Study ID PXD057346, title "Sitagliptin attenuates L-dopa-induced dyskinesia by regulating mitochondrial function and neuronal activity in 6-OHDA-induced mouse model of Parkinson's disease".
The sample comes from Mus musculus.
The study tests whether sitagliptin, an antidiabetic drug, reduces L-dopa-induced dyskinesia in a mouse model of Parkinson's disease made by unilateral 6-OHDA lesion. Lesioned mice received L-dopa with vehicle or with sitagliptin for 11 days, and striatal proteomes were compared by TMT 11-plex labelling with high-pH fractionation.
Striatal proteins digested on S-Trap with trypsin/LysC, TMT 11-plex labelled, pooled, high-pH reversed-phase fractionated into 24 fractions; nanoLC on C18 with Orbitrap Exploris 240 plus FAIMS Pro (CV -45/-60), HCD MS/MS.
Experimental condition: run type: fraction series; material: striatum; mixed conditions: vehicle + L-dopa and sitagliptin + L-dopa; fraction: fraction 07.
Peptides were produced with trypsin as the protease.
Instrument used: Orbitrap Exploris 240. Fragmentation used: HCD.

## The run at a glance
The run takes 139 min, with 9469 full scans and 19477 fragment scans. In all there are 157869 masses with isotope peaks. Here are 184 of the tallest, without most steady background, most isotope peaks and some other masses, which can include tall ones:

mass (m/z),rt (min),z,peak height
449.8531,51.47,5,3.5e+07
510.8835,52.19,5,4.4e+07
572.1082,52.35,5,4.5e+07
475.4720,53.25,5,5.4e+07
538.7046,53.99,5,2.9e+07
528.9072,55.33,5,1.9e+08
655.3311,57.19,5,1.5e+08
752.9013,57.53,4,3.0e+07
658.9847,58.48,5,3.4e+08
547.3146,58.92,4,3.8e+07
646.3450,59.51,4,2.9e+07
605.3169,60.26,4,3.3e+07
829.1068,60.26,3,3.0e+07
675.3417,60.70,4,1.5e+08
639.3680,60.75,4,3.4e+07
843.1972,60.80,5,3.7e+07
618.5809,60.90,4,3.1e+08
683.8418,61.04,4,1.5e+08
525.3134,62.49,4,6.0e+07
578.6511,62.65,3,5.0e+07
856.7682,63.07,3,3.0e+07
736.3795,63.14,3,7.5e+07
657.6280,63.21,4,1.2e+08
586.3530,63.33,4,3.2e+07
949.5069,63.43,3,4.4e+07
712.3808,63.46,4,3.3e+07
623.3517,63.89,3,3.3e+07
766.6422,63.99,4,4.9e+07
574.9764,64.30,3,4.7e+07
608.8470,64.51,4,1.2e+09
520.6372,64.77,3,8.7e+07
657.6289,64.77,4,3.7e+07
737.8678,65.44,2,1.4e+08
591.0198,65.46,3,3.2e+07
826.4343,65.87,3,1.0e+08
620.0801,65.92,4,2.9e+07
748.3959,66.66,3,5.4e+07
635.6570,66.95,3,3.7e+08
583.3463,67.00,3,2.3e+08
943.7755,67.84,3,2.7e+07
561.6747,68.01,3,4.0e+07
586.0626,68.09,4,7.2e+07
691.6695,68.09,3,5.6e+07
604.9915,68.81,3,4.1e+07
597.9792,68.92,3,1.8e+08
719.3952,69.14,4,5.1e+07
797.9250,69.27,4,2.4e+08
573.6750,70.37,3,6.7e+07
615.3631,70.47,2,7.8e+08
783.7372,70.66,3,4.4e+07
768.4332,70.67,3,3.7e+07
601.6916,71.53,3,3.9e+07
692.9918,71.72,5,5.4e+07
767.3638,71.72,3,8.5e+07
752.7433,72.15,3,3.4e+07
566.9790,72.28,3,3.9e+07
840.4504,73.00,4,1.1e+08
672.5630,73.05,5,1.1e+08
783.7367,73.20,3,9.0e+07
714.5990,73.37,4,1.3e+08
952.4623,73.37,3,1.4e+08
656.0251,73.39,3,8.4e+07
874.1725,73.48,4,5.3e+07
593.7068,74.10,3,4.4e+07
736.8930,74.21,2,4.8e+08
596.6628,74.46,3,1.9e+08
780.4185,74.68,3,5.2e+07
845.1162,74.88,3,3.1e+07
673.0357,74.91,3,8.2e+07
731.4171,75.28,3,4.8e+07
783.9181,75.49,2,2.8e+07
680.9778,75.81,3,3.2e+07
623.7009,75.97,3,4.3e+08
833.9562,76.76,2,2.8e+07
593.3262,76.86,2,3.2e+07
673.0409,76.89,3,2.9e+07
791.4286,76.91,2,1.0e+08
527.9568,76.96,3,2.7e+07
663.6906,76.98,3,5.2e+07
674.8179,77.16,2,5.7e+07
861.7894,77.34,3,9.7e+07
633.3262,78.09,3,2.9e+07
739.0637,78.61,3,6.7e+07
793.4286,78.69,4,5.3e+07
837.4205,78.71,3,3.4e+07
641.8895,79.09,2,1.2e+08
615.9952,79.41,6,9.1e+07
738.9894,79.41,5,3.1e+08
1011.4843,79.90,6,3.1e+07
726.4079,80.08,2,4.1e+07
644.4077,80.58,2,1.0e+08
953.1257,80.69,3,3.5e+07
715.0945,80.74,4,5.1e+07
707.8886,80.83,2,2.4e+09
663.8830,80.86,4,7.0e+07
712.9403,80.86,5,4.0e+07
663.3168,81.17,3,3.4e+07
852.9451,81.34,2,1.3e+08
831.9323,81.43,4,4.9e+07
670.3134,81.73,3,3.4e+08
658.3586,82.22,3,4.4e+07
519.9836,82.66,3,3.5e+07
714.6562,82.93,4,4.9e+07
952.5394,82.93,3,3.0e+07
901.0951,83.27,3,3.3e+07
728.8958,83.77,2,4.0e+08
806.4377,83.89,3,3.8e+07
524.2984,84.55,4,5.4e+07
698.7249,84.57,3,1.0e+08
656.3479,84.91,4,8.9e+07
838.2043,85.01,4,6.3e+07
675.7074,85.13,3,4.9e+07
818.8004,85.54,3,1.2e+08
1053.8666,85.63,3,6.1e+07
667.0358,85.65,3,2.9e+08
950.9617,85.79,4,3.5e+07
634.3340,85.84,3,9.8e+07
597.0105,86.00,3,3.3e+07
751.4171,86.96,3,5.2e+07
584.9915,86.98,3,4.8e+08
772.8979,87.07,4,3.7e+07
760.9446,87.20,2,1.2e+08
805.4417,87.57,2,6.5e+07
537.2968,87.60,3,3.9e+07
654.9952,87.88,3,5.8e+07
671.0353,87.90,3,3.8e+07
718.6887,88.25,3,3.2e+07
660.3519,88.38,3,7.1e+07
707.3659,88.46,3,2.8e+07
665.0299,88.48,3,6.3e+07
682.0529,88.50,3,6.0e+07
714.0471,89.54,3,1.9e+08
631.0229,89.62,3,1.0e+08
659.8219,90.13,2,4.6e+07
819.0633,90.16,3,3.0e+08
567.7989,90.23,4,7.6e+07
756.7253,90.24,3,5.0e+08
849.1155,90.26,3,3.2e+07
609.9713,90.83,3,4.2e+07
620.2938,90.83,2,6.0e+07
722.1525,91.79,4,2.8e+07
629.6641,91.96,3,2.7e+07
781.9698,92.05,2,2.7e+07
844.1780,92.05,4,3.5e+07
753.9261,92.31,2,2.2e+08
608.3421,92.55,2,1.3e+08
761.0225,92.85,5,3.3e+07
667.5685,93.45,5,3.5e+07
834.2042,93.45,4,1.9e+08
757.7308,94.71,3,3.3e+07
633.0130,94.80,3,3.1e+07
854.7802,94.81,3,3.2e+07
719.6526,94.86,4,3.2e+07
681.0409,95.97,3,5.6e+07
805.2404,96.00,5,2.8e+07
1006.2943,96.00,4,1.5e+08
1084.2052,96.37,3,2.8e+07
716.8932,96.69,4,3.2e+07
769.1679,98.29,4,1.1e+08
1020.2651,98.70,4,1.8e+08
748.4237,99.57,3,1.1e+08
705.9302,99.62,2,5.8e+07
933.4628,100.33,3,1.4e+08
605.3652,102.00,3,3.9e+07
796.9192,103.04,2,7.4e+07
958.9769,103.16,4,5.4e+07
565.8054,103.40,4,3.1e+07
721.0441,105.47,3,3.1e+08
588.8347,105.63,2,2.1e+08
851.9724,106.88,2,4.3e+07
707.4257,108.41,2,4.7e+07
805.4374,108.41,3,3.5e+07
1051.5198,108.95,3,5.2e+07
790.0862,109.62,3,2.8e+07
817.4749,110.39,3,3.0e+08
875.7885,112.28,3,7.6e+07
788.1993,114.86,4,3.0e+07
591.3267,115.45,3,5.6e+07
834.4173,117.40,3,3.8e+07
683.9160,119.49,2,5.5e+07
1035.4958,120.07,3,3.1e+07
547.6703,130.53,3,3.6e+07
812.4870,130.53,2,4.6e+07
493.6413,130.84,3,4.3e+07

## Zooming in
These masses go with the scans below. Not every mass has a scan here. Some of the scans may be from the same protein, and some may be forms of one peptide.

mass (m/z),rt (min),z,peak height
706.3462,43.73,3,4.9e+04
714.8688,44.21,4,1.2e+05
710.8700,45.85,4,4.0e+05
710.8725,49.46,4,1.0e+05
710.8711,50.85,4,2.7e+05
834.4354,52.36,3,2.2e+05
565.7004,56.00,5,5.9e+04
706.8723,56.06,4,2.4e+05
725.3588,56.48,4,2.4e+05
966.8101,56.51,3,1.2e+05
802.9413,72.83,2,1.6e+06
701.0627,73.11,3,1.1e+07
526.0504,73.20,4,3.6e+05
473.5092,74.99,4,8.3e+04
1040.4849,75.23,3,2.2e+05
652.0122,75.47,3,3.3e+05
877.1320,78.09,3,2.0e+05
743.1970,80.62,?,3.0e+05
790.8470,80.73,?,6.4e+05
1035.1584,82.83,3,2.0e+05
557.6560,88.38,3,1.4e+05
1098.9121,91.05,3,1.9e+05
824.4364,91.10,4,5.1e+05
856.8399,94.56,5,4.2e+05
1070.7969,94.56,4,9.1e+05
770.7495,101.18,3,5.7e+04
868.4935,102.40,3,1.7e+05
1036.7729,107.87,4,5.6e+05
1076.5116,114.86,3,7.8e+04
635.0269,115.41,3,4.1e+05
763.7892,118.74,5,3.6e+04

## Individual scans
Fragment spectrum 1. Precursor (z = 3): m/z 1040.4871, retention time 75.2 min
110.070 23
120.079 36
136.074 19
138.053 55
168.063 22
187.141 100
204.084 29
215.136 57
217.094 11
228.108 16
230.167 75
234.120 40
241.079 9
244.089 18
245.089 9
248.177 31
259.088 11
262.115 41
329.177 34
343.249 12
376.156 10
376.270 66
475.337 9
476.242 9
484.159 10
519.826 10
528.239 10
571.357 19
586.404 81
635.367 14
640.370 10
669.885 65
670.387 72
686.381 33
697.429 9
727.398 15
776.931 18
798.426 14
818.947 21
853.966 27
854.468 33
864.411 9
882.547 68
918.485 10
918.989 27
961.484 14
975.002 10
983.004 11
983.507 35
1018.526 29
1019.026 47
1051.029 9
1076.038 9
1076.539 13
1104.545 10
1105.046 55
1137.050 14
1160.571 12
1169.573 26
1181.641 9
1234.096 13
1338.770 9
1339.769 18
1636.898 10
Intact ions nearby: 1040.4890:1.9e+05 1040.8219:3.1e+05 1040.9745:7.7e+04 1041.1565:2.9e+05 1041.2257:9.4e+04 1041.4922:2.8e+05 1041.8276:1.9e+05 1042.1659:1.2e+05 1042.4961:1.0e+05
Top hit: TLNFNEEGDAEEAM[Oxidation]VDNWRPAQPLK[TMT6plex]
Assignment confidence: 90%
Source protein: Carbonic anhydrase 2 (Ca2, P00920)
Peak assignments: 120.079 (Imm-F), 187.141 (a2), 215.136 (b2), 230.167 (whole tag), 244.089 (int(GDA)), 329.177 (b3), 376.156 (int(NFN)), 376.270 (y1), 476.242 (b4), 519.826 (y7^2+), 586.404 (y3), 669.885 (y9^2+), 670.387 (y9^2+ iso1), 697.429 (y4-17), 727.398 (y10^2+), 776.931 (y11^2+), 882.547 (y6), 1338.770 (y9)

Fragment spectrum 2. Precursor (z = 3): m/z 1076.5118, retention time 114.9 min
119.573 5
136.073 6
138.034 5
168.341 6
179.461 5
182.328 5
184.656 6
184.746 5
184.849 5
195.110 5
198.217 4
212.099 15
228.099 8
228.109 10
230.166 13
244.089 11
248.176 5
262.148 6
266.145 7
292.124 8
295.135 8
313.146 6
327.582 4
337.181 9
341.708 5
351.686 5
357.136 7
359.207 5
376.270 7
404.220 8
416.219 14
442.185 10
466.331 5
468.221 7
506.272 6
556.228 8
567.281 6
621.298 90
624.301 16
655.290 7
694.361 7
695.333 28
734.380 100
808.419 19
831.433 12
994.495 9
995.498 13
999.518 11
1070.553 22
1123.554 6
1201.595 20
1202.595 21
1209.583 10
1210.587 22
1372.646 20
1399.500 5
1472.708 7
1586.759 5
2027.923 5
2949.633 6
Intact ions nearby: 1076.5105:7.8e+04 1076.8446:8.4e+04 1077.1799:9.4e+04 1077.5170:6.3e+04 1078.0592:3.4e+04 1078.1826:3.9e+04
Top hit: [TMT6plex]-EFDLPPAAMPNTENVYSQWLAGYAASR
Assignment confidence: 99%
Source protein: BCL11 transcription factor A (Bcl11a, Q9QYE3)
Peak assignments: 136.073 (Imm-Y), 195.110 (int(PP)), 212.099 (int(PN)), 230.166 (whole tag), 244.089 (int(EN)), 262.148 (y2), 266.145 (int(PPA)), 292.124 (int(AGY)), 295.135 (int(PNT-18)), 313.146 (int(PNT)), 337.181 (int(PPAA)), 359.207 (b1), 404.220 (y4), 442.185 (int(PNTE)), 468.221 (int(PPAAM)), 506.272 (b2), 556.228 (int(PNTEN)), 567.281 (y5), 621.298 (b3), 624.301 (y6), 655.290 (int(PNTENV)), 695.333 (y7), 734.380 (b4), 808.419 (y8), 831.433 (b5), 994.495 (y9), 999.518 (b7), 1070.553 (b8), 1201.595 (b9), 1202.595 (b9 iso1), 1209.583 (y11), 1372.646 (y12)

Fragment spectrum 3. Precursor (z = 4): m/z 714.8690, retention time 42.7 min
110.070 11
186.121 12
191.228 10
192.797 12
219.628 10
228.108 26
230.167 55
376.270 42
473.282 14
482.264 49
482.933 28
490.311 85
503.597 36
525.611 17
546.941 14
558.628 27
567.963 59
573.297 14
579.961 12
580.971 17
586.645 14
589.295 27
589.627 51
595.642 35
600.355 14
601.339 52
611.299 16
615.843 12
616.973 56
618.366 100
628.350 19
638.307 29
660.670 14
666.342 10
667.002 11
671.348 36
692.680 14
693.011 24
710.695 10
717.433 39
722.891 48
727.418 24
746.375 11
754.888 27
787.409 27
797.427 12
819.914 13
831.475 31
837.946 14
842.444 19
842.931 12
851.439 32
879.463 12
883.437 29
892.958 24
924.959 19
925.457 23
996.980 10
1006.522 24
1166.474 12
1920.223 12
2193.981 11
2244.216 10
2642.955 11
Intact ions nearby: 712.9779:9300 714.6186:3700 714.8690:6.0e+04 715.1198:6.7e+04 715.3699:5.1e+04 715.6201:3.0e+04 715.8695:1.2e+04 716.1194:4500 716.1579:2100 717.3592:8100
Top hit: [TMT6plex]-GRM[Oxidation]SMK[TMT6plex]EVDEQM[Oxidation]LNVQNK[TMT6plex]
Assignment confidence: 60%
Lower-ranked matches: [TMT6plex]-GRMSM[Oxidation]K[TMT6plex]EVDEQM[Oxidation]LNVQNK[TMT6plex] - 30%
The peaks do not settle the modification site.
Source protein: Tubulin beta-4B chain (Tubb4b, P68372) (or a close relative)
Peak assignments (first sequence): 230.167 (whole tag), 376.270 (y1), 473.282 (y2-17), 490.311 (y2), 503.597 (b9^3+), 573.297 (b3-17), 589.295 (b11^3+), 589.627 (b11^3+ iso1), 600.355 (y3-18), 601.339 (y3-17), 618.366 (y3), 638.307 (b12^3+), 717.433 (y4), 746.375 (b9-17^2+), 754.888 (b9^2+), 831.475 (y5), 883.437 (b11^2+)

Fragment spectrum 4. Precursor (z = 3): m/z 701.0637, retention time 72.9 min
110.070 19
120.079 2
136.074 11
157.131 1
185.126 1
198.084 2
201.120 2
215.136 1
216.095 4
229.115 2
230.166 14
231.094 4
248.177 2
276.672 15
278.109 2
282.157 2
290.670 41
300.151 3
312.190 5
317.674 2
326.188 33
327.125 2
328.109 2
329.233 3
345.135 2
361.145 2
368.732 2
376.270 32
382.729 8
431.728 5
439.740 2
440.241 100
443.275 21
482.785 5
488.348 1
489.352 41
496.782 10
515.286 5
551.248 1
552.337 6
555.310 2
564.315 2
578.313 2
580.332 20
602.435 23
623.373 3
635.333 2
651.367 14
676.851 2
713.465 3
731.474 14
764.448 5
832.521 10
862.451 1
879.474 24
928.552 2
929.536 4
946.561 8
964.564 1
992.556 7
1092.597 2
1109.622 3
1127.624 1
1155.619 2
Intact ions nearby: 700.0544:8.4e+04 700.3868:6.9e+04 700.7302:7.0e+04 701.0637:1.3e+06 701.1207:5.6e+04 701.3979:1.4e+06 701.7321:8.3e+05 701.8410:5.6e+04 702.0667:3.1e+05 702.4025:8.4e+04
Top hit: [TMT6plex]-VNHALDLYNTEILK[TMT6plex]
Assignment confidence: 99%
Source protein: BMP/retinoic acid-inducible neural-specific protein 1 (Brinp1, Q920P3)
Peak assignments: 110.070 (Imm-H), 136.074 (Imm-Y), 157.131 (int(AL-28)), 185.126 (int(AL)), 198.084 (int(NT-18)), 201.120 (int(LD-28)), 216.095 (int(NT)), 229.115 (int(LD)), 230.166 (whole tag), 231.094 (int(TE)), 278.109 (int(YN)), 282.157 (b3-17^2+), 290.670 (b3^2+), 300.151 (int(ALD)), 317.674 (b4-17^2+), 326.188 (b4^2+), 327.125 (int(NTE-18)), 329.233 (b1), 345.135 (int(NTE)), 376.270 (y1), 382.729 (b5^2+), 431.728 (b6-17^2+), 440.241 (b6^2+), 443.275 (b2), 489.352 (y2), 496.782 (b7^2+), 552.337 (a3), 555.310 (y7^2+), 578.313 (b8^2+), 580.332 (b3), 602.435 (y3), 623.373 (a4), 635.333 (b9^2+), 651.367 (b4), 676.851 (b10-18^2+), 713.465 (y4-18), 731.474 (y4), 764.448 (b5), 832.521 (y5), 862.451 (b6-17), 879.474 (b6), 928.552 (y6-18), 929.536 (y6-17), 946.561 (y6), 964.564 (a7), 992.556 (b7), 1092.597 (y7-17), 1109.622 (y7), 1127.624 (a8), 1155.619 (b8)

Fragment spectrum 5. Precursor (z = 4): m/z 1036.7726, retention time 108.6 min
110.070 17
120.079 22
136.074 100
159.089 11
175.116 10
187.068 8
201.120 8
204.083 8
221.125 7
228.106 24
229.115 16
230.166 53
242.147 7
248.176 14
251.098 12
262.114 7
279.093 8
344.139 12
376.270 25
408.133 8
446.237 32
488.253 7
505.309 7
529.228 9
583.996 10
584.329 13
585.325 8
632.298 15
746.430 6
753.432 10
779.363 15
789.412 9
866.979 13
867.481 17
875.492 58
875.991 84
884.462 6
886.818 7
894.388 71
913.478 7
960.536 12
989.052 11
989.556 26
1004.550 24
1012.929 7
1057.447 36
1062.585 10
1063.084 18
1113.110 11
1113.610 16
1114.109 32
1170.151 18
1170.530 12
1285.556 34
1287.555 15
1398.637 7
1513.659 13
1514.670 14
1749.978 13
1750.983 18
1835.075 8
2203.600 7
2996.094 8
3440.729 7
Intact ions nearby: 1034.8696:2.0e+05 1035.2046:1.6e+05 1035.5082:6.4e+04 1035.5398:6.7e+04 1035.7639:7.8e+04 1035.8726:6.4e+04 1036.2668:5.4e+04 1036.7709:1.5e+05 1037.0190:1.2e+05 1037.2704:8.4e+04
Top hit: [TMT6plex]-TN[Deamidated]GEFDYLDLDYEITFGGIPFSGK[TMT6plex]PSSSNRK[TMT6plex] selected as M+1
Assignment confidence: 90%
Source protein: Contactin-associated protein-like 2 (Cntnap2, Q9CPW0)
Peak assignments: 120.079 (Imm-F), 136.074 (Imm-Y), 187.068 (int(GE)), 201.120 (int(LD-28)), 229.115 (int(LD)), 230.166 (whole tag), 251.098 (int(DY-28)), 262.114 (int(FGG)), 279.093 (int(DY)), 344.139 (int(DLD)), 376.270 (y1), 408.133 (int(DYE)), 446.237 (b2), 583.996 (y12^3+), 584.329 (y12^3+ iso1), 632.298 (b4), 746.430 (int(PFSGK[TMT6plex])), 753.432 (y10^2+), 779.363 (b5), 866.979 (y12-17^2+), 867.481 (y12-17^2+ iso1), 875.492 (y12^2+), 875.991 (y12^2+ iso1), 894.388 (b6), 960.536 (y14^2+), 989.052 (y15^2+), 989.556 (y15^2+ iso1), 1004.550 (y7), 1057.447 (b7), 1062.585 (y16^2+), 1063.084 (y16^2+ iso1), 1113.110 (y17^2+), 1113.610 (y17^2+ iso1), 1114.109 (y17^2+ iso2), 1170.530 (b8), 1285.556 (b9), 1398.637 (b10), 1513.659 (b11), 1514.670 (b11 iso1), 1749.978 (y12), 1750.983 (y12 iso1)

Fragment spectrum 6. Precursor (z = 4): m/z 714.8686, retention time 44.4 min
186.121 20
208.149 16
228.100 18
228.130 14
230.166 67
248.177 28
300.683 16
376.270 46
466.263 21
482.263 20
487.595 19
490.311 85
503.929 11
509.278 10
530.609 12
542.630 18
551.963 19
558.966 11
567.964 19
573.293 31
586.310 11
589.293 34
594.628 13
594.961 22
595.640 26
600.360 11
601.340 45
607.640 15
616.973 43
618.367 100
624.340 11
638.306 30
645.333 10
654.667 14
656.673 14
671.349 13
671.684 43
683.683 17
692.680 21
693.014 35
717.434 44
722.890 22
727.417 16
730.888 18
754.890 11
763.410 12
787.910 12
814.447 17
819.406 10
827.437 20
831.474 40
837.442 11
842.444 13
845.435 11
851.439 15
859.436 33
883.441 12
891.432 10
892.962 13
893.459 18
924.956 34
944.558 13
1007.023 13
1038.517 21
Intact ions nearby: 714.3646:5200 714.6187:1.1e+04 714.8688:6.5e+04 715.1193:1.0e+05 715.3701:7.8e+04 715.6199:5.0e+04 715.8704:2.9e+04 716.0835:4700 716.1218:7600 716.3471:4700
Top hit: [TMT6plex]-GRM[Oxidation]SMK[TMT6plex]EVDEQM[Oxidation]LNVQNK[TMT6plex]
Assignment confidence: 60%
Lower-ranked matches: [TMT6plex]-GRMSM[Oxidation]K[TMT6plex]EVDEQM[Oxidation]LNVQNK[TMT6plex] - 30%
The peaks do not settle the modification site.
Source protein: Tubulin beta-4B chain (Tubb4b, P68372) (or a close relative)
Peak assignments (first sequence): 230.166 (whole tag), 376.270 (y1), 490.311 (y2), 573.293 (b3-17), 589.293 (b11^3+), 600.360 (y3-18), 601.340 (y3-17), 618.367 (y3), 638.306 (b12^3+), 717.434 (y4), 754.890 (b9^2+), 814.447 (y5-17), 819.406 (b10^2+), 831.474 (y5), 883.441 (b11^2+), 944.558 (y6)

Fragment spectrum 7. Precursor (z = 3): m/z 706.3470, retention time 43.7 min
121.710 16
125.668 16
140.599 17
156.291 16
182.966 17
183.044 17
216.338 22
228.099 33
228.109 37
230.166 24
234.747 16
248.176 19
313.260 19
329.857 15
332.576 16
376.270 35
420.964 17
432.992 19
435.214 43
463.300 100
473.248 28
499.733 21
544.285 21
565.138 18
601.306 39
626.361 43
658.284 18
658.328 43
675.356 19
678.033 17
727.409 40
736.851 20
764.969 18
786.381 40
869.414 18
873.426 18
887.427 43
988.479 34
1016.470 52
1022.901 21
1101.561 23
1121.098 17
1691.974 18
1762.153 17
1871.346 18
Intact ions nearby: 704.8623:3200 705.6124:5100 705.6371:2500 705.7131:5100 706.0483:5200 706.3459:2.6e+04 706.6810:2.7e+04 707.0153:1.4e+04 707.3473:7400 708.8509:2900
Top hit: [TMT6plex]-ENAGGQTEIC[Carbamidomethyl]TTYSK[TMT6plex]
Assignment confidence: 99%
Source protein: Phagosome assembly factor 1 (Phaf1, Q922R1)
Peak assignments: 230.166 (whole tag), 376.270 (y1), 463.300 (y2), 473.248 (b2), 544.285 (b3), 601.306 (b4), 626.361 (y3), 658.328 (b5), 727.409 (y4), 786.381 (b6), 869.414 (b7-18), 887.427 (b7), 988.479 (y6), 1016.470 (b8), 1101.561 (y7)

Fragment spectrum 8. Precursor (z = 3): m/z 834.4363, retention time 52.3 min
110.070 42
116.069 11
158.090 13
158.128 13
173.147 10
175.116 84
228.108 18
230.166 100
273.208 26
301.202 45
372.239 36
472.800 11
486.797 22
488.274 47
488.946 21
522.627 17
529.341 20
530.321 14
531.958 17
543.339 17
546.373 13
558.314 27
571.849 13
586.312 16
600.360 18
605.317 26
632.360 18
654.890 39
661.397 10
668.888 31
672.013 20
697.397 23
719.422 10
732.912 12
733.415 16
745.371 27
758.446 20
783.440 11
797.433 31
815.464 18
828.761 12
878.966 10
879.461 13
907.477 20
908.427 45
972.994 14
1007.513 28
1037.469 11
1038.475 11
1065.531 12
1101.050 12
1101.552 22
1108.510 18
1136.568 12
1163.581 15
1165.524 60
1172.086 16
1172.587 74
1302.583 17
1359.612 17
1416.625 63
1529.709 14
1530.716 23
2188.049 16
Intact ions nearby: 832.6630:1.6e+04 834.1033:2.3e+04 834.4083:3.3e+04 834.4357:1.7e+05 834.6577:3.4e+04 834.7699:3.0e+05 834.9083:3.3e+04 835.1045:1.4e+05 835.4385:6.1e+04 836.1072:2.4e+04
Top hit: [TMT6plex]-AAWGK[TMT6plex]IGGHGAEYGAEALER
Assignment confidence: 99%
Source protein: Hemoglobin subunit alpha (Hba, P01942) (or a close relative)
Peak assignments: 110.070 (Imm-H), 158.090 (y1-17), 175.116 (y1), 230.166 (whole tag), 273.208 (a1), 301.202 (b1), 372.239 (b2), 486.797 (b5^2+), 488.274 (y4), 530.321 (a3), 543.339 (b6^2+), 558.314 (b3), 571.849 (b7^2+), 600.360 (b8^2+), 668.888 (b9^2+), 697.397 (b10^2+), 732.912 (b11^2+), 733.415 (b11^2+ iso1), 745.371 (y7), 797.433 (b12^2+), 828.761 (precursor-17^3+), 878.966 (b13^2+), 879.461 (b13^2+ iso1), 907.477 (b14^2+), 908.427 (y8), 1007.513 (b16^2+), 1037.469 (y9), 1038.475 (y9 iso1), 1065.531 (y18^2+), 1101.050 (y19^2+), 1101.552 (y19^2+ iso1), 1108.510 (y10), 1165.524 (y11), 1302.583 (y12), 1359.612 (y13), 1416.625 (y14), 1529.709 (y15), 1530.716 (y15 iso1)

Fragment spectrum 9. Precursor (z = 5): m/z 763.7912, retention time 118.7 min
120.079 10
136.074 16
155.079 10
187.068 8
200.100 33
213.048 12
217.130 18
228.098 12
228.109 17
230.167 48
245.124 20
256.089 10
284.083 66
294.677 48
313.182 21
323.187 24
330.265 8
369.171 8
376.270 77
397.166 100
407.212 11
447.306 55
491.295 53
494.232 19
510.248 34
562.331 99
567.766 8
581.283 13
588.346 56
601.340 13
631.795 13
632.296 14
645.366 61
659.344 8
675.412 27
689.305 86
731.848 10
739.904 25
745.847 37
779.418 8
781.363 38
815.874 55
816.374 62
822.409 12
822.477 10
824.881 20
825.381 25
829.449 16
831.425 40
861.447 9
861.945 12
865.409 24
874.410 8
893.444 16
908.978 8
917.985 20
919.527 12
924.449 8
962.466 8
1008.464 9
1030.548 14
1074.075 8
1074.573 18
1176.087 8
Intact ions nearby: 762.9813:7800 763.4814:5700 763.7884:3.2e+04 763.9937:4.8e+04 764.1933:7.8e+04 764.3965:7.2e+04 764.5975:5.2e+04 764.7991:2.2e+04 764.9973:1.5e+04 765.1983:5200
Top hit: [TMT6plex]-VENHYDFQDIASVVALTQTYATAEPFIDAK[TMT6plex]
Assignment confidence: 90%
Source protein: Synapsin-2 (Syn2, Q64332)
Peak assignments: 120.079 (Imm-F), 136.074 (Imm-Y), 230.167 (whole tag), 376.270 (y1), 447.306 (y2), 494.232 (b6^2+), 562.331 (y3), 567.766 (b7^2+), 631.795 (b8^2+), 632.296 (b8^2+ iso1), 675.412 (y4), 689.305 (b9^2+), 745.847 (b10^2+), 781.363 (b11^2+), 815.874 (b12-18^2+), 816.374 (b12-17^2+), 822.477 (y5), 824.881 (b12^2+), 825.381 (b12^2+ iso1), 865.409 (b13-18^2+), 874.410 (b13^2+), 919.527 (y6)

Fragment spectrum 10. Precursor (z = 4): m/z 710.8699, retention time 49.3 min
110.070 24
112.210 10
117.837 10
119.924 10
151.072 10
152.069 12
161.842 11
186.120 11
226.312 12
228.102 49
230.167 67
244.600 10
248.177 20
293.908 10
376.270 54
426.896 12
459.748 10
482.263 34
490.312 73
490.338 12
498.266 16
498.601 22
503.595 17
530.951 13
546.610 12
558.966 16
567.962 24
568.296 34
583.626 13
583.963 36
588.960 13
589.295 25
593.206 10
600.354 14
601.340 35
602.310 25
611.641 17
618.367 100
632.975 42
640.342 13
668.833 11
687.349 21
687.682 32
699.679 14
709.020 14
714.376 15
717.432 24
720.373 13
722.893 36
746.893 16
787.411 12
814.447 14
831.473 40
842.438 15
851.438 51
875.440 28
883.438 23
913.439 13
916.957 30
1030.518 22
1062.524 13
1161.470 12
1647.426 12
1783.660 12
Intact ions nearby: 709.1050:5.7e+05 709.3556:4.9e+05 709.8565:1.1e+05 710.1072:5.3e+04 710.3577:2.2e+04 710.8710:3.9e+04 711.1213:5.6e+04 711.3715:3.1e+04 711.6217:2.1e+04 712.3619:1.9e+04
Top hit: [TMT6plex]-GRMSMK[TMT6plex]EVDEQM[Oxidation]LNVQNK[TMT6plex]
Assignment confidence: 75%
Lower-ranked matches: [TMT6plex]-GRM[Oxidation]SMK[TMT6plex]EVDEQMLNVQNK[TMT6plex] - 5%; [TMT6plex]-GRMSM[Oxidation]K[TMT6plex]EVDEQMLNVQNK[TMT6plex] - 5%
The peaks do not settle the modification site.
Source protein: Tubulin beta-4B chain (Tubb4b, P68372) (or a close relative)
Peak assignments (first sequence): 230.167 (whole tag), 376.270 (y1), 426.896 (b7^3+), 490.312 (y2), 498.266 (b9^3+), 498.601 (b9^3+ iso1), 583.963 (b11^3+), 600.354 (y3-18), 601.340 (y3-17), 618.367 (y3), 632.975 (b12^3+), 717.432 (y4), 746.893 (b9^2+), 814.447 (y5-17), 831.473 (y5), 875.440 (b11^2+), 1062.524 (b14^2+)

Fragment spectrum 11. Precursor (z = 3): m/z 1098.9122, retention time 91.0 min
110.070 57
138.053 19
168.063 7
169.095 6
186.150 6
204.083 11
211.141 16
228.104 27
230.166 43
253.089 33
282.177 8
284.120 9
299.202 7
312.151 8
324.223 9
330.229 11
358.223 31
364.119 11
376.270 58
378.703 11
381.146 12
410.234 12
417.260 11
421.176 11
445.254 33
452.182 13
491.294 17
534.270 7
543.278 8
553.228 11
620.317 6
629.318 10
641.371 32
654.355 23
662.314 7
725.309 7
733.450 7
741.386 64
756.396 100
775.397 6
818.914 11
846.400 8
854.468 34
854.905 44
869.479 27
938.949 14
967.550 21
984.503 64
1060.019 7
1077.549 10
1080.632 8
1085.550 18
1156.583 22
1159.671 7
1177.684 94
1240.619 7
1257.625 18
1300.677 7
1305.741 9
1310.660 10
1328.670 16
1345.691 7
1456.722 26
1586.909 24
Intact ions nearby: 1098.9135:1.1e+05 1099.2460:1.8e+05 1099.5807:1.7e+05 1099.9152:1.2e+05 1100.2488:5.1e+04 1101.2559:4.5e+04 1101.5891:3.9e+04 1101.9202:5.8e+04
Top hit: [TMT6plex]-QSPVDIDTATAQHDPALQPLLISYDK[TMT6plex]
Assignment confidence: 99%
Source protein: Carbonic anhydrase 2 (Ca2, P00920)
Peak assignments: 110.070 (Imm-H), 169.095 (int(PA)), 211.141 (int(PL)), 230.166 (whole tag), 253.089 (int(HD)), 282.177 (int(PAL)), 284.120 (int(DPA)), 312.151 (int(PVD)), 324.223 (int(PLL)), 330.229 (a1), 358.223 (b1), 376.270 (y1), 381.146 (int(QHD)), 410.234 (int(PALQ)), 417.260 (a2), 421.176 (int(HDPA)), 445.254 (b2), 452.182 (int(AQHD)), 491.294 (y2), 641.371 (b4), 654.355 (y3), 741.386 (y4), 756.396 (b5), 846.400 (b14-17^2+), 854.468 (y5), 854.905 (b14^2+), 869.479 (b6), 938.949 (b16^2+), 967.550 (y6), 984.503 (b7), 1080.632 (y7), 1085.550 (b8), 1156.583 (b9), 1159.671 (y8-18), 1177.684 (y8), 1257.625 (b10), 1300.677 (a11), 1305.741 (y9), 1310.660 (b11-18), 1328.670 (b11), 1456.722 (b12), 1586.909 (y12)

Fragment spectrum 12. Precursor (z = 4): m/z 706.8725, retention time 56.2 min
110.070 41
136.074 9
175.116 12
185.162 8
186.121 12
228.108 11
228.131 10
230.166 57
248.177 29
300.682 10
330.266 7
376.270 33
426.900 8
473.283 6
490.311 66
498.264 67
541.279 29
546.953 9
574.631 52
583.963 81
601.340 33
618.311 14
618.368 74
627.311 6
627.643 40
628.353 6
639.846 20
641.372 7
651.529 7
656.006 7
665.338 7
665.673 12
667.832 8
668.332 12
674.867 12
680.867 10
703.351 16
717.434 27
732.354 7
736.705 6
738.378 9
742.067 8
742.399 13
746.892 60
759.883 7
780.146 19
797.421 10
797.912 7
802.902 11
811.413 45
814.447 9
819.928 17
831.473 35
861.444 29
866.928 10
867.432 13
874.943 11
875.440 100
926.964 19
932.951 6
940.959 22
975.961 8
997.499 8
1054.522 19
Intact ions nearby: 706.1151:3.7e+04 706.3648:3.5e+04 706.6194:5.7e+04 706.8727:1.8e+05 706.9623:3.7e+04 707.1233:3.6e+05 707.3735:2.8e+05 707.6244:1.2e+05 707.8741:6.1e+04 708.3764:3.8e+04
Top hit: [TMT6plex]-GRMSMK[TMT6plex]EVDEQMLNVQNK[TMT6plex]
Assignment confidence: 99%
Source protein: Tubulin beta-4B chain (Tubb4b, P68372) (or a close relative)
Peak assignments: 228.131 (int(LN)), 230.166 (whole tag), 376.270 (y1), 426.900 (b7^3+), 473.283 (y2-17), 490.311 (y2), 498.264 (b9^3+), 541.279 (b10^3+), 583.963 (b11^3+), 601.340 (y3-17), 618.368 (y3), 627.643 (b12^3+), 639.846 (b7^2+), 665.338 (b13^3+), 665.673 (b13^3+ iso1), 680.867 (b8-17^2+), 703.351 (b14^3+), 717.434 (y4), 738.378 (b9-17^2+), 746.892 (b9^2+), 802.902 (b10-17^2+), 811.413 (b10^2+), 814.447 (y5-17), 831.473 (y5), 866.928 (b11-17^2+), 867.432 (b11-17^2+ iso1), 875.440 (b11^2+), 940.959 (b12^2+), 997.499 (b13^2+), 1054.522 (b14^2+)

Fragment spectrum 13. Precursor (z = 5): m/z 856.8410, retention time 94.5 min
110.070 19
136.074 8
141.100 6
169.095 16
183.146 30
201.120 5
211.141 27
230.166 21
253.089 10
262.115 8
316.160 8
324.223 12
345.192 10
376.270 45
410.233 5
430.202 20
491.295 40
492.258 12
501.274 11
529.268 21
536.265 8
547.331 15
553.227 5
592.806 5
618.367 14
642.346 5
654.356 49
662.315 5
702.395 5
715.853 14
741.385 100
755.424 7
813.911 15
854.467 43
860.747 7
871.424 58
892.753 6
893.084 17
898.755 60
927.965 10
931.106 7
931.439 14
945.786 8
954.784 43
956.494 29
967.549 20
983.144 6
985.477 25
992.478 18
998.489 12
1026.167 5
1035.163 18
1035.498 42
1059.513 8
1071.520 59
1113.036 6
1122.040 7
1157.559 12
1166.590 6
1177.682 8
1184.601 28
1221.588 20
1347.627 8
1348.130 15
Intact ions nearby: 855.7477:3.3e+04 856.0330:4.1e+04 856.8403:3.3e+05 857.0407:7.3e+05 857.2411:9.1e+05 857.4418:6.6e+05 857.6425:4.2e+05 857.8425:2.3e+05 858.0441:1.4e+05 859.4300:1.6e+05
Relative to scan 11, this peptide measures about 985.45 Da heavier. Recurring here: scan 11's y1, y2, y3, y4, y5, y6 and y8. Moved by the same mass, divided by the ion's charge: scan 11's b14^2+ to 1347.627 (b23^2+ here).
Top hit: [TMT6plex]-DFPIANGDRQSPVDIDTATAQHDPALQPLLISYDK[TMT6plex]
Assignment confidence: 99%
Source protein: Carbonic anhydrase 2 (Ca2, P00920)
Peak assignments: 110.070 (Imm-H), 136.074 (Imm-Y), 141.100 (int(PA-28)), 169.095 (int(PA)), 183.146 (int(PI-28)), 201.120 (int(IS)), 211.141 (int(PI)), 230.166 (whole tag), 253.089 (int(HD)), 324.223 (int(PLL)), 345.192 (b1), 376.270 (y1), 410.233 (int(PALQ)), 491.295 (y2), 492.258 (b2), 654.356 (y3), 702.395 (b4), 715.853 (b11^2+), 741.385 (y4), 755.424 (b5-18), 813.911 (b13^2+), 854.467 (y5), 871.424 (b14^2+), 898.755 (b23^3+), 927.965 (b15^2+), 931.106 (b24^3+), 931.439 (b24^3+ iso1), 954.784 (b25^3+), 967.549 (y6), 985.477 (b16^2+), 992.478 (b26^3+), 1035.163 (b27^3+), 1035.498 (b27^3+ iso1), 1059.513 (b8), 1071.520 (b18^2+), 1113.036 (b19-18^2+), 1122.040 (b19^2+), 1157.559 (b20^2+), 1177.682 (y8), 1221.588 (b21^2+), 1347.627 (b23^2+), 1348.130 (b23^2+ iso1)

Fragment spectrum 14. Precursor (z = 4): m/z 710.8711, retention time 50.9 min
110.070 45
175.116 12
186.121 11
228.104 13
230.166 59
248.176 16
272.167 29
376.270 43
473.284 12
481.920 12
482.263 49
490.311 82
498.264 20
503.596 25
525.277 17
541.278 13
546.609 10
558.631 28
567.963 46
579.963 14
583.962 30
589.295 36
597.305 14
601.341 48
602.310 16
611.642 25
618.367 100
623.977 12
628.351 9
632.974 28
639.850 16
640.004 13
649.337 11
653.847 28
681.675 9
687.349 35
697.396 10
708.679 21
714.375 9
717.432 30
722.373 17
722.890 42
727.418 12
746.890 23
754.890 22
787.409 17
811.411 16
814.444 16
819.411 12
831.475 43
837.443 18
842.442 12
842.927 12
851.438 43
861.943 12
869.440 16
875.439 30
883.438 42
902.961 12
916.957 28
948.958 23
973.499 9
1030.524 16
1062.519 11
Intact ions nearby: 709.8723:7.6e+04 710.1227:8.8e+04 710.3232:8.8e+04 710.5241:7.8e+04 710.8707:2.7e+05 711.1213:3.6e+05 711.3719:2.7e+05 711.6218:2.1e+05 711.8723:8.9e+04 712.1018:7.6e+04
Relative to scan 12, the neutral mass is about 15.99 Da heavier. The peaks in common include that scan's b10^3+, b11^2+, b11^3+, y1, y2, y3, y4 and y5. Shifted by that mass, divided by the ion's charge: scan 12's b12^2+ to 948.958, b12^3+ to 632.974, b14^2+ to 1062.519, b14^3+ to 708.679.
Top hit: [TMT6plex]-GRMSMK[TMT6plex]EVDEQM[Oxidation]LNVQNK[TMT6plex]
Assignment confidence: 60%
Lower-ranked matches: [TMT6plex]-GRM[Oxidation]SMK[TMT6plex]EVDEQMLNVQNK[TMT6plex] - 20%; [TMT6plex]-GRMSM[Oxidation]K[TMT6plex]EVDEQMLNVQNK[TMT6plex] - 20%
The peaks do not settle the modification site.
Source protein: Tubulin beta-4B chain (Tubb4b, P68372) (or a close relative)
Peak assignments (first sequence): 230.166 (whole tag), 376.270 (y1), 473.284 (y2-17), 490.311 (y2), 498.264 (b9^3+), 541.278 (b10^3+), 583.962 (b11^3+), 601.341 (y3-17), 618.367 (y3), 632.974 (b12^3+), 639.850 (b7^2+), 708.679 (b14^3+), 717.432 (y4), 746.890 (b9^2+), 811.411 (b10^2+), 814.444 (y5-17), 831.475 (y5), 875.439 (b11^2+), 948.958 (b12^2+), 1062.519 (b14^2+)

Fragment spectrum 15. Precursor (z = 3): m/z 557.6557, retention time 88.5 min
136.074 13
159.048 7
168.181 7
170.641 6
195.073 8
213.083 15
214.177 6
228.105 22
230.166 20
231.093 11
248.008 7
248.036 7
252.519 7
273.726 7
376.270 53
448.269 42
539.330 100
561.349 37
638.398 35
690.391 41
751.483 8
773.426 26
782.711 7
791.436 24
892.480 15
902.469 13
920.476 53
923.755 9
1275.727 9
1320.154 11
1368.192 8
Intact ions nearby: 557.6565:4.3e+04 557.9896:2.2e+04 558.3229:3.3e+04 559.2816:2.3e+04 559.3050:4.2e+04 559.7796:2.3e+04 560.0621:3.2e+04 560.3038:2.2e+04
Top hit: [TMT6plex]-FAIETELVYK[TMT6plex]
Assignment confidence: 99%
Source protein: ATPase MORC2A (Morc2a, Q69ZX6)
Peak assignments: 136.074 (Imm-Y), 213.083 (int(ET-18)), 230.166 (whole tag), 231.093 (int(ET)), 376.270 (y1), 448.269 (b2), 539.330 (y2), 561.349 (b3), 638.398 (y3), 690.391 (b4), 751.483 (y4), 773.426 (b5-18), 791.436 (b5), 892.480 (a6), 902.469 (b6-18), 920.476 (b6)

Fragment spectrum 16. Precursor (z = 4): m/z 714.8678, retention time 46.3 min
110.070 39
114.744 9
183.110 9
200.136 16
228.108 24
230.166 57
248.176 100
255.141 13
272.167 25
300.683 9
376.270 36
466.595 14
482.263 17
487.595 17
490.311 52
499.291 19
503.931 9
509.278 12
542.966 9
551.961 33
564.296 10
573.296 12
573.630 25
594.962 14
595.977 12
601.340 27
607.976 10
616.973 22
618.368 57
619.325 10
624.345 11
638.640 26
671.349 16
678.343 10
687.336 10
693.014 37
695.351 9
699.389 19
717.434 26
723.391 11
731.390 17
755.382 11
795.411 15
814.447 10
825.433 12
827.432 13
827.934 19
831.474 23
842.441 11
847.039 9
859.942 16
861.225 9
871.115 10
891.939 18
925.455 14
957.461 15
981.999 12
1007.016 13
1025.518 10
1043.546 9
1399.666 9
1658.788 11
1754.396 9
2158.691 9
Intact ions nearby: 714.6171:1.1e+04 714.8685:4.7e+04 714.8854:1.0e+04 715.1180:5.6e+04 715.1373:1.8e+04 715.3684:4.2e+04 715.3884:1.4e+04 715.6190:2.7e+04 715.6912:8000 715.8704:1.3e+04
Top hit: [TMT6plex]-GRM[Oxidation]SM[Oxidation]K[TMT6plex]EVDEQMLNVQNK[TMT6plex]
Assignment confidence: 50%
Lower-ranked matches: [TMT6plex]-GRM[Oxidation]SMK[TMT6plex]EVDEQM[Oxidation]LNVQNK[TMT6plex] - 30%; [TMT6plex]-GRMSM[Oxidation]K[TMT6plex]EVDEQM[Oxidation]LNVQNK[TMT6plex] - 10%
The peaks do not settle the modification site.
Source protein: Tubulin beta-4B chain (Tubb4b, P68372) (or a close relative)
Peak assignments (first sequence): 230.166 (whole tag), 376.270 (y1), 490.311 (y2), 573.296 (b3-17), 601.340 (y3-17), 618.368 (y3), 717.434 (y4), 814.447 (y5-17), 831.474 (y5), 1658.788 (y12-17)

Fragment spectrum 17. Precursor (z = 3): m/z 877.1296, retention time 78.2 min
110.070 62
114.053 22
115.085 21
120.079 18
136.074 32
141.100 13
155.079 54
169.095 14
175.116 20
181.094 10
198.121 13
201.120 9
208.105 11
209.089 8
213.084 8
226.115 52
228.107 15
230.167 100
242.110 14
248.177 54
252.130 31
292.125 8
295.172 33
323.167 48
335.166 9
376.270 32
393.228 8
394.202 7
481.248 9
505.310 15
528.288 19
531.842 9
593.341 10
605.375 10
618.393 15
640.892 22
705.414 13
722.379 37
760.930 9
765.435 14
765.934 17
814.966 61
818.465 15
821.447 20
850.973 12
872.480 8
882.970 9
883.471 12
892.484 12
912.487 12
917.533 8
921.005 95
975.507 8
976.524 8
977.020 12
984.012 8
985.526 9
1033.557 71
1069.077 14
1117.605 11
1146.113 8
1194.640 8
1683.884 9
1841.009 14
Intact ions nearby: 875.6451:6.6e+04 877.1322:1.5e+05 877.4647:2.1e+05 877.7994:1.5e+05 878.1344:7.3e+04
Top hit: [Acetyl]-AQPGPAPQPDVSLQQRVAELEK[TMT6plex]
Assignment confidence: 99%
Source protein: Rab GTPase-binding effector protein 1 (Rabep1, O35551)
Peak assignments: 114.053 (b1), 226.115 (int(GPA)), 230.167 (whole tag), 242.110 (b2), 252.130 (int(PGP)), 323.167 (int(PQP)), 376.270 (y1), 394.202 (int(PAPQ)), 505.310 (y2), 618.393 (y3), 765.435 (y11^2+), 765.934 (y11^2+ iso1), 814.966 (y12^2+), 818.465 (y5), 872.480 (y13^2+), 912.487 (y14-17^2+), 917.533 (y6), 921.005 (y14^2+), 976.524 (y15-17^2+), 977.020 (y15-17^2+ iso1), 1033.557 (y16^2+), 1069.077 (y17^2+), 1117.605 (y18^2+), 1146.113 (y19^2+), 1194.640 (y20^2+), 1841.009 (y14)

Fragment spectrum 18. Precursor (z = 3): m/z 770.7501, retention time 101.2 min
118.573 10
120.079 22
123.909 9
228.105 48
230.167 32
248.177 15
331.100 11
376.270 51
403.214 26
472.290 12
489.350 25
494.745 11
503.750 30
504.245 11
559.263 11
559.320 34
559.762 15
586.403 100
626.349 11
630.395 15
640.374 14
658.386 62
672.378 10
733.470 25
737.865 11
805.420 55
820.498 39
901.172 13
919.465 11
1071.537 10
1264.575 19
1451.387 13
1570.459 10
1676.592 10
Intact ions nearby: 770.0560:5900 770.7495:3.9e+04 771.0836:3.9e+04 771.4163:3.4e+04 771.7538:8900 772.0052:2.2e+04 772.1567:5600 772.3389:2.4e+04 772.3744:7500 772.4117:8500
Top hit: [TMT6plex]-ELSVM[Oxidation]NSEELISFPLK[TMT6plex]
Assignment confidence: 99%
Source protein: ATPase MORC2A (Morc2a, Q69ZX6)
Peak assignments: 120.079 (Imm-F), 230.167 (whole tag), 376.270 (y1), 472.290 (b2), 489.350 (y2), 559.320 (b3), 586.403 (y3), 630.395 (a4), 640.374 (b4-18), 658.386 (b4), 733.470 (y4), 805.420 (b5), 820.498 (y5), 919.465 (b6), 1071.537 (b8-64), 1264.575 (b9)

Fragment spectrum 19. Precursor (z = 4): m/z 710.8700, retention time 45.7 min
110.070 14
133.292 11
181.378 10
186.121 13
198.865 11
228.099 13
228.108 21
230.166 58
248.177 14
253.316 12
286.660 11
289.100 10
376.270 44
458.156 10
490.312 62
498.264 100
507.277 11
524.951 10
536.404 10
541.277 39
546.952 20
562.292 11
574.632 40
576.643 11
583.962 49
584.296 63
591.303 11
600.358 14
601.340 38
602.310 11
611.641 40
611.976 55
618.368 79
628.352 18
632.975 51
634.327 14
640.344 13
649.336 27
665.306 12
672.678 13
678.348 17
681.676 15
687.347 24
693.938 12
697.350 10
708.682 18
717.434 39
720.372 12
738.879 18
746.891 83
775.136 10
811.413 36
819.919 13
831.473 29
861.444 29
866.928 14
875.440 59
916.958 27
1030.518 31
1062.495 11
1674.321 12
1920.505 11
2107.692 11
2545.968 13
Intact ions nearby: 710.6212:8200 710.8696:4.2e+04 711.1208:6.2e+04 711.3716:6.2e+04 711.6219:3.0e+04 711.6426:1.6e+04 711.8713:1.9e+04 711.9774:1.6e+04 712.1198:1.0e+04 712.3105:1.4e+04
Against scan 12, this peptide measures about 15.99 Da heavier. Recurring here: that scan's b10^3+, b11^2+, b11^3+, y1, y2, y3, y4 and y5. Shifted by that mass, divided by the ion's charge: scan 12's b12^3+ to 632.975, b14^3+ to 708.682.
Top hit: [TMT6plex]-GRMSMK[TMT6plex]EVDEQM[Oxidation]LNVQNK[TMT6plex]
Assignment confidence: 99%
Source protein: Tubulin beta-4B chain (Tubb4b, P68372) (or a close relative)
Peak assignments: 230.166 (whole tag), 376.270 (y1), 490.312 (y2), 498.264 (b9^3+), 541.277 (b10^3+), 583.962 (b11^3+), 584.296 (b11^3+ iso1), 600.358 (y3-18), 601.340 (y3-17), 618.368 (y3), 632.975 (b12^3+), 708.682 (b14^3+), 717.434 (y4), 746.891 (b9^2+), 811.413 (b10^2+), 831.473 (y5), 866.928 (b11-17^2+), 875.440 (b11^2+)

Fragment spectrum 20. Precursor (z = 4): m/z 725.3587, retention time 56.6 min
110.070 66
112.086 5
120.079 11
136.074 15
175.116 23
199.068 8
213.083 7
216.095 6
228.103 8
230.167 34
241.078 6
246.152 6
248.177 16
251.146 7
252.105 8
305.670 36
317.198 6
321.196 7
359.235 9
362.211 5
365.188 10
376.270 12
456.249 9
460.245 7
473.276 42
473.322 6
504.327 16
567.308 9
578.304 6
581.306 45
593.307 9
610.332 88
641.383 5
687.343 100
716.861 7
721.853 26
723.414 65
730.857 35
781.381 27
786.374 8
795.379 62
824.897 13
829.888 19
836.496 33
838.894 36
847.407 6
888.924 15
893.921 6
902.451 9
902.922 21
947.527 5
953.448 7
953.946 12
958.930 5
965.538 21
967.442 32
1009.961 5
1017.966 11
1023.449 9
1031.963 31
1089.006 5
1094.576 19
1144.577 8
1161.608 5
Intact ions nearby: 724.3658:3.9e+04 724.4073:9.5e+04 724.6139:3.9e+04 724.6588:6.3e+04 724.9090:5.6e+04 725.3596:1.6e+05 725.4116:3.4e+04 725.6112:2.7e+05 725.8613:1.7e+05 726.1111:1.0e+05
Top hit: [TMT6plex]-SFNQGRIEPDSESQEEIIHNIAR
Assignment confidence: 99%
Source protein: BH3-interacting domain death agonist (Bid, P70444)
Peak assignments: 110.070 (Imm-H), 112.086 (Imm-R-17), 120.079 (Imm-F), 175.116 (y1), 213.083 (int(PD)), 216.095 (int(SQ)), 230.167 (whole tag), 246.152 (y2), 251.146 (int(IH)), 252.105 (int(HN)), 305.670 (y5^2+), 317.198 (b1), 359.235 (y3), 362.211 (y6^2+), 365.188 (int(IHN)), 456.249 (y4-17), 460.245 (b6^2+), 473.276 (y4), 578.304 (b3), 581.306 (b8^2+), 593.307 (y5-17), 610.332 (y5), 687.343 (b10^2+), 721.853 (b11-18^2+), 723.414 (y6), 730.857 (b11^2+), 786.374 (b12-18^2+), 795.379 (b12^2+), 829.888 (b13-18^2+), 836.496 (y7), 838.894 (b13^2+), 847.407 (b20^3+), 893.921 (b14-18^2+), 902.451 (b6-17), 902.922 (b14^2+), 947.527 (y8-18), 958.930 (b15-17^2+), 965.538 (y8), 967.442 (b15^2+), 1023.449 (b16-17^2+), 1031.963 (b16^2+), 1094.576 (y9), 1144.577 (b8-17), 1161.608 (b8)

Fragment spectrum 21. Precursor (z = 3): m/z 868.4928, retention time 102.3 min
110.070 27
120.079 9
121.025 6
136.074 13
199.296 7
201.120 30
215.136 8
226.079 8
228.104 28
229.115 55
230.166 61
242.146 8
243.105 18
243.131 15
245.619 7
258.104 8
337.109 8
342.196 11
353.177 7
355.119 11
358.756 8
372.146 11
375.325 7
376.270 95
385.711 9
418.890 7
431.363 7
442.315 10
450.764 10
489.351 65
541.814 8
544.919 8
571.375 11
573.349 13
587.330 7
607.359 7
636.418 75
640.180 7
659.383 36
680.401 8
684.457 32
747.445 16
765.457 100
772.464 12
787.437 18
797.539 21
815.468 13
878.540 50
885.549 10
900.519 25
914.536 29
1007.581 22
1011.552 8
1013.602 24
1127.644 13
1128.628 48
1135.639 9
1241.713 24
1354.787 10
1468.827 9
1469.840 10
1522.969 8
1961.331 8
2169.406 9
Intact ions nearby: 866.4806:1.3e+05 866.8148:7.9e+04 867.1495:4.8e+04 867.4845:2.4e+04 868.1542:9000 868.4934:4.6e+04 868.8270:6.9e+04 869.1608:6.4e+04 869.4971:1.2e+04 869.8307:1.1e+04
Top hit: not identified

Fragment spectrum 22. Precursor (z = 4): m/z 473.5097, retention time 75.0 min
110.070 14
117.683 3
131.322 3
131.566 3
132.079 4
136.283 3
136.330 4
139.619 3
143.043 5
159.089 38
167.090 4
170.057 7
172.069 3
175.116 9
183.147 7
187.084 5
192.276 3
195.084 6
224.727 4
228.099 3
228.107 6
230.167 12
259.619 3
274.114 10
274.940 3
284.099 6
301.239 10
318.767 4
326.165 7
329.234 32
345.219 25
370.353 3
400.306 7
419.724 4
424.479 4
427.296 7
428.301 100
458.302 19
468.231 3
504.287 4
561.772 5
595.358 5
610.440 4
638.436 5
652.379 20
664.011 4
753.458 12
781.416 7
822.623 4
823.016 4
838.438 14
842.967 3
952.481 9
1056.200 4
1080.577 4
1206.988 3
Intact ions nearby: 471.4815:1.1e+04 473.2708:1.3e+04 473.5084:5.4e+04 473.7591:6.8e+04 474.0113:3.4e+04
Top hit: [TMT6plex]-VVPLDWNGEGHIGLR
Assignment confidence: 99%
Source protein: a variant or close relative of Contactin-associated protein-like 2 (Cntnap2, Q9CPW0)
Peak assignments: 110.070 (Imm-H), 159.089 (Imm-W), 167.090 (int(GH-28)), 172.069 (int(NG)), 175.116 (y1), 195.084 (int(GH)), 230.167 (whole tag), 301.239 (a1), 326.165 (int(PLD)), 329.234 (b1), 345.219 (y3), 400.306 (a2), 419.724 (y8^2+), 428.301 (b2), 458.302 (y4), 468.231 (y9-17^2+), 595.358 (y5), 610.440 (a4), 638.436 (b4), 652.379 (y6), 753.458 (b5), 781.416 (y7), 838.438 (y8), 952.481 (y9)

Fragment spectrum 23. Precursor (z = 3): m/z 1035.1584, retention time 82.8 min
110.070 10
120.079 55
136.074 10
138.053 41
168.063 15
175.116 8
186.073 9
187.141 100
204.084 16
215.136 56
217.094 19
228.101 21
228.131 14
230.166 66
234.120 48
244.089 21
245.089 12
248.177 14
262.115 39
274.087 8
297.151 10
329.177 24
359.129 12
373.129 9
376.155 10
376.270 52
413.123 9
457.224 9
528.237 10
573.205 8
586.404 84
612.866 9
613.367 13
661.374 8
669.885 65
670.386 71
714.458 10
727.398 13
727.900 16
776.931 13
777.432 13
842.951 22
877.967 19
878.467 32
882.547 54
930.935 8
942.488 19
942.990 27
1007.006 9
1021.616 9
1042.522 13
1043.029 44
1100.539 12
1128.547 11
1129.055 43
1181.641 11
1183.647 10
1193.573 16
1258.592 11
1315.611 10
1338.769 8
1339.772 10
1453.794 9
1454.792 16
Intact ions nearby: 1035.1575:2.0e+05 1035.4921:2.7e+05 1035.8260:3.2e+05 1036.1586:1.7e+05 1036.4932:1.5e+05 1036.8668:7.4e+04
Compared with scan 1, this peptide measures about 15.99 Da lighter. The peaks in common include scan 1's b3, y1, y3, y6, y9, y9^2+, y10^2+ and y11^2+.
Top hit: TLNFNEEGDAEEAMVDNWRPAQPLK[TMT6plex]
Assignment confidence: 99%
Source protein: Carbonic anhydrase 2 (Ca2, P00920)
Peak assignments: 120.079 (Imm-F), 187.141 (a2), 215.136 (b2), 228.131 (int(LN)), 230.166 (whole tag), 234.120 (int(NF-28)), 244.089 (int(NE)), 262.115 (int(NF)), 297.151 (int(PAQ)), 329.177 (b3), 373.129 (int(NEE)), 376.155 (int(NFN)), 376.270 (y1), 457.224 (int(NWR)), 586.404 (y3), 612.866 (y8^2+), 613.367 (y8^2+ iso1), 661.374 (y9-17^2+), 669.885 (y9^2+), 670.386 (y9^2+ iso1), 714.458 (y4), 727.398 (y10^2+), 727.900 (y10^2+ iso1), 776.931 (y11^2+), 777.432 (y11^2+ iso1), 877.967 (y13^2+), 878.467 (y13^2+ iso1), 882.547 (y6), 942.488 (y14^2+), 942.990 (y14^2+ iso1), 1007.006 (y15^2+), 1021.616 (y7-17), 1042.522 (y16^2+), 1128.547 (y18^2+), 1338.769 (y9), 1339.772 (y9 iso1), 1453.794 (y10)

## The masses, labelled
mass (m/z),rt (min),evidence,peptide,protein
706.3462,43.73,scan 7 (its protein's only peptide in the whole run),[TMT6plex]-ENAGGQTEIC[Carbamidomethyl]TTYSK[TMT6plex],Phaf1 (rests on one peptide)
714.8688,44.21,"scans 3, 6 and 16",[TMT6plex]-GRM[Oxidation]SMK[TMT6plex]EVDEQM[Oxidation]LNVQNK[TMT6plex] (site uncertain),Tubb4b (or a close relative)
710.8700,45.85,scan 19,[TMT6plex]-GRMSMK[TMT6plex]EVDEQM[Oxidation]LNVQNK[TMT6plex],Tubb4b (or a close relative)
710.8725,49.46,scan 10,[TMT6plex]-GRMSMK[TMT6plex]EVDEQM[Oxidation]LNVQNK[TMT6plex] (site uncertain),Tubb4b (or a close relative)
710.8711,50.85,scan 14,[TMT6plex]-GRMSMK[TMT6plex]EVDEQM[Oxidation]LNVQNK[TMT6plex] (site uncertain),Tubb4b (or a close relative)
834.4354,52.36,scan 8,[TMT6plex]-AAWGK[TMT6plex]IGGHGAEYGAEALER,Hba (or a close relative)
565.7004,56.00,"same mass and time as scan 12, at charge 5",[TMT6plex]-GRMSMK[TMT6plex]EVDEQMLNVQNK[TMT6plex],Tubb4b (or a close relative)
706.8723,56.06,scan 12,[TMT6plex]-GRMSMK[TMT6plex]EVDEQMLNVQNK[TMT6plex],Tubb4b (or a close relative)
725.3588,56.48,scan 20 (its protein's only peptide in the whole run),[TMT6plex]-SFNQGRIEPDSESQEEIIHNIAR,Bid (rests on one peptide)
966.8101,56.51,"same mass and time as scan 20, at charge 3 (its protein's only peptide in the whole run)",[TMT6plex]-SFNQGRIEPDSESQEEIIHNIAR,Bid (rests on one peptide)
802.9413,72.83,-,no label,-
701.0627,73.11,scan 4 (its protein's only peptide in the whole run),[TMT6plex]-VNHALDLYNTEILK[TMT6plex],Brinp1 (rests on one peptide)
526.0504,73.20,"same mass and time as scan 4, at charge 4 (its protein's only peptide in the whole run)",[TMT6plex]-VNHALDLYNTEILK[TMT6plex],Brinp1 (rests on one peptide)
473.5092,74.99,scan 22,[TMT6plex]-VVPLDWNGEGHIGLR,a variant or close relative of Cntnap2
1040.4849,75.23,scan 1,TLNFNEEGDAEEAM[Oxidation]VDNWRPAQPLK[TMT6plex],Ca2
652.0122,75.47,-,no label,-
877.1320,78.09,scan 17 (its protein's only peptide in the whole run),[Acetyl]-AQPGPAPQPDVSLQQRVAELEK[TMT6plex],Rabep1 (rests on one peptide)
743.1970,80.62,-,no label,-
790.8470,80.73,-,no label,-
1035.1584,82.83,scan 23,TLNFNEEGDAEEAMVDNWRPAQPLK[TMT6plex],Ca2
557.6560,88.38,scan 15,[TMT6plex]-FAIETELVYK[TMT6plex],Morc2a
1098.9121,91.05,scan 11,[TMT6plex]-QSPVDIDTATAQHDPALQPLLISYDK[TMT6plex],Ca2
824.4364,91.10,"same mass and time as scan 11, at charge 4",[TMT6plex]-QSPVDIDTATAQHDPALQPLLISYDK[TMT6plex],Ca2
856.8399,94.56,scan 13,[TMT6plex]-DFPIANGDRQSPVDIDTATAQHDPALQPLLISYDK[TMT6plex],Ca2
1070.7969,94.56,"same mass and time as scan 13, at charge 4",[TMT6plex]-DFPIANGDRQSPVDIDTATAQHDPALQPLLISYDK[TMT6plex],Ca2
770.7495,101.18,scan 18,[TMT6plex]-ELSVM[Oxidation]NSEELISFPLK[TMT6plex],Morc2a
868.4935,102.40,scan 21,no label,-
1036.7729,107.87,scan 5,[TMT6plex]-TN[Deamidated]GEFDYLDLDYEITFGGIPFSGK[TMT6plex]PSSSNRK[TMT6plex] selected as M+1,Cntnap2
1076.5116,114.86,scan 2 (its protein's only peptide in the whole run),[TMT6plex]-EFDLPPAAMPNTENVYSQWLAGYAASR,Bcl11a (rests on one peptide)
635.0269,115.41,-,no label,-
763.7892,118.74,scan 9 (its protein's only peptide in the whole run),[TMT6plex]-VENHYDFQDIASVVALTQTYATAEPFIDAK[TMT6plex],Syn2 (rests on one peptide)

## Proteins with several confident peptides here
- Scans 1, 11, 13 and 23: 3 peptides of Carbonic anhydrase 2 (Ca2, P00920). These scans cover residues 19-53 and 227-251 of its 260 residues.
- Scans 5 and 22: 2 peptides of Contactin-associated protein-like 2 (Cntnap2, Q9CPW0) or of its close relatives.
- Scans 15 and 18: 2 peptides of ATPase MORC2A (Morc2a, Q69ZX6). These scans cover residues 165-174 and 931-946 of its 1030 residues.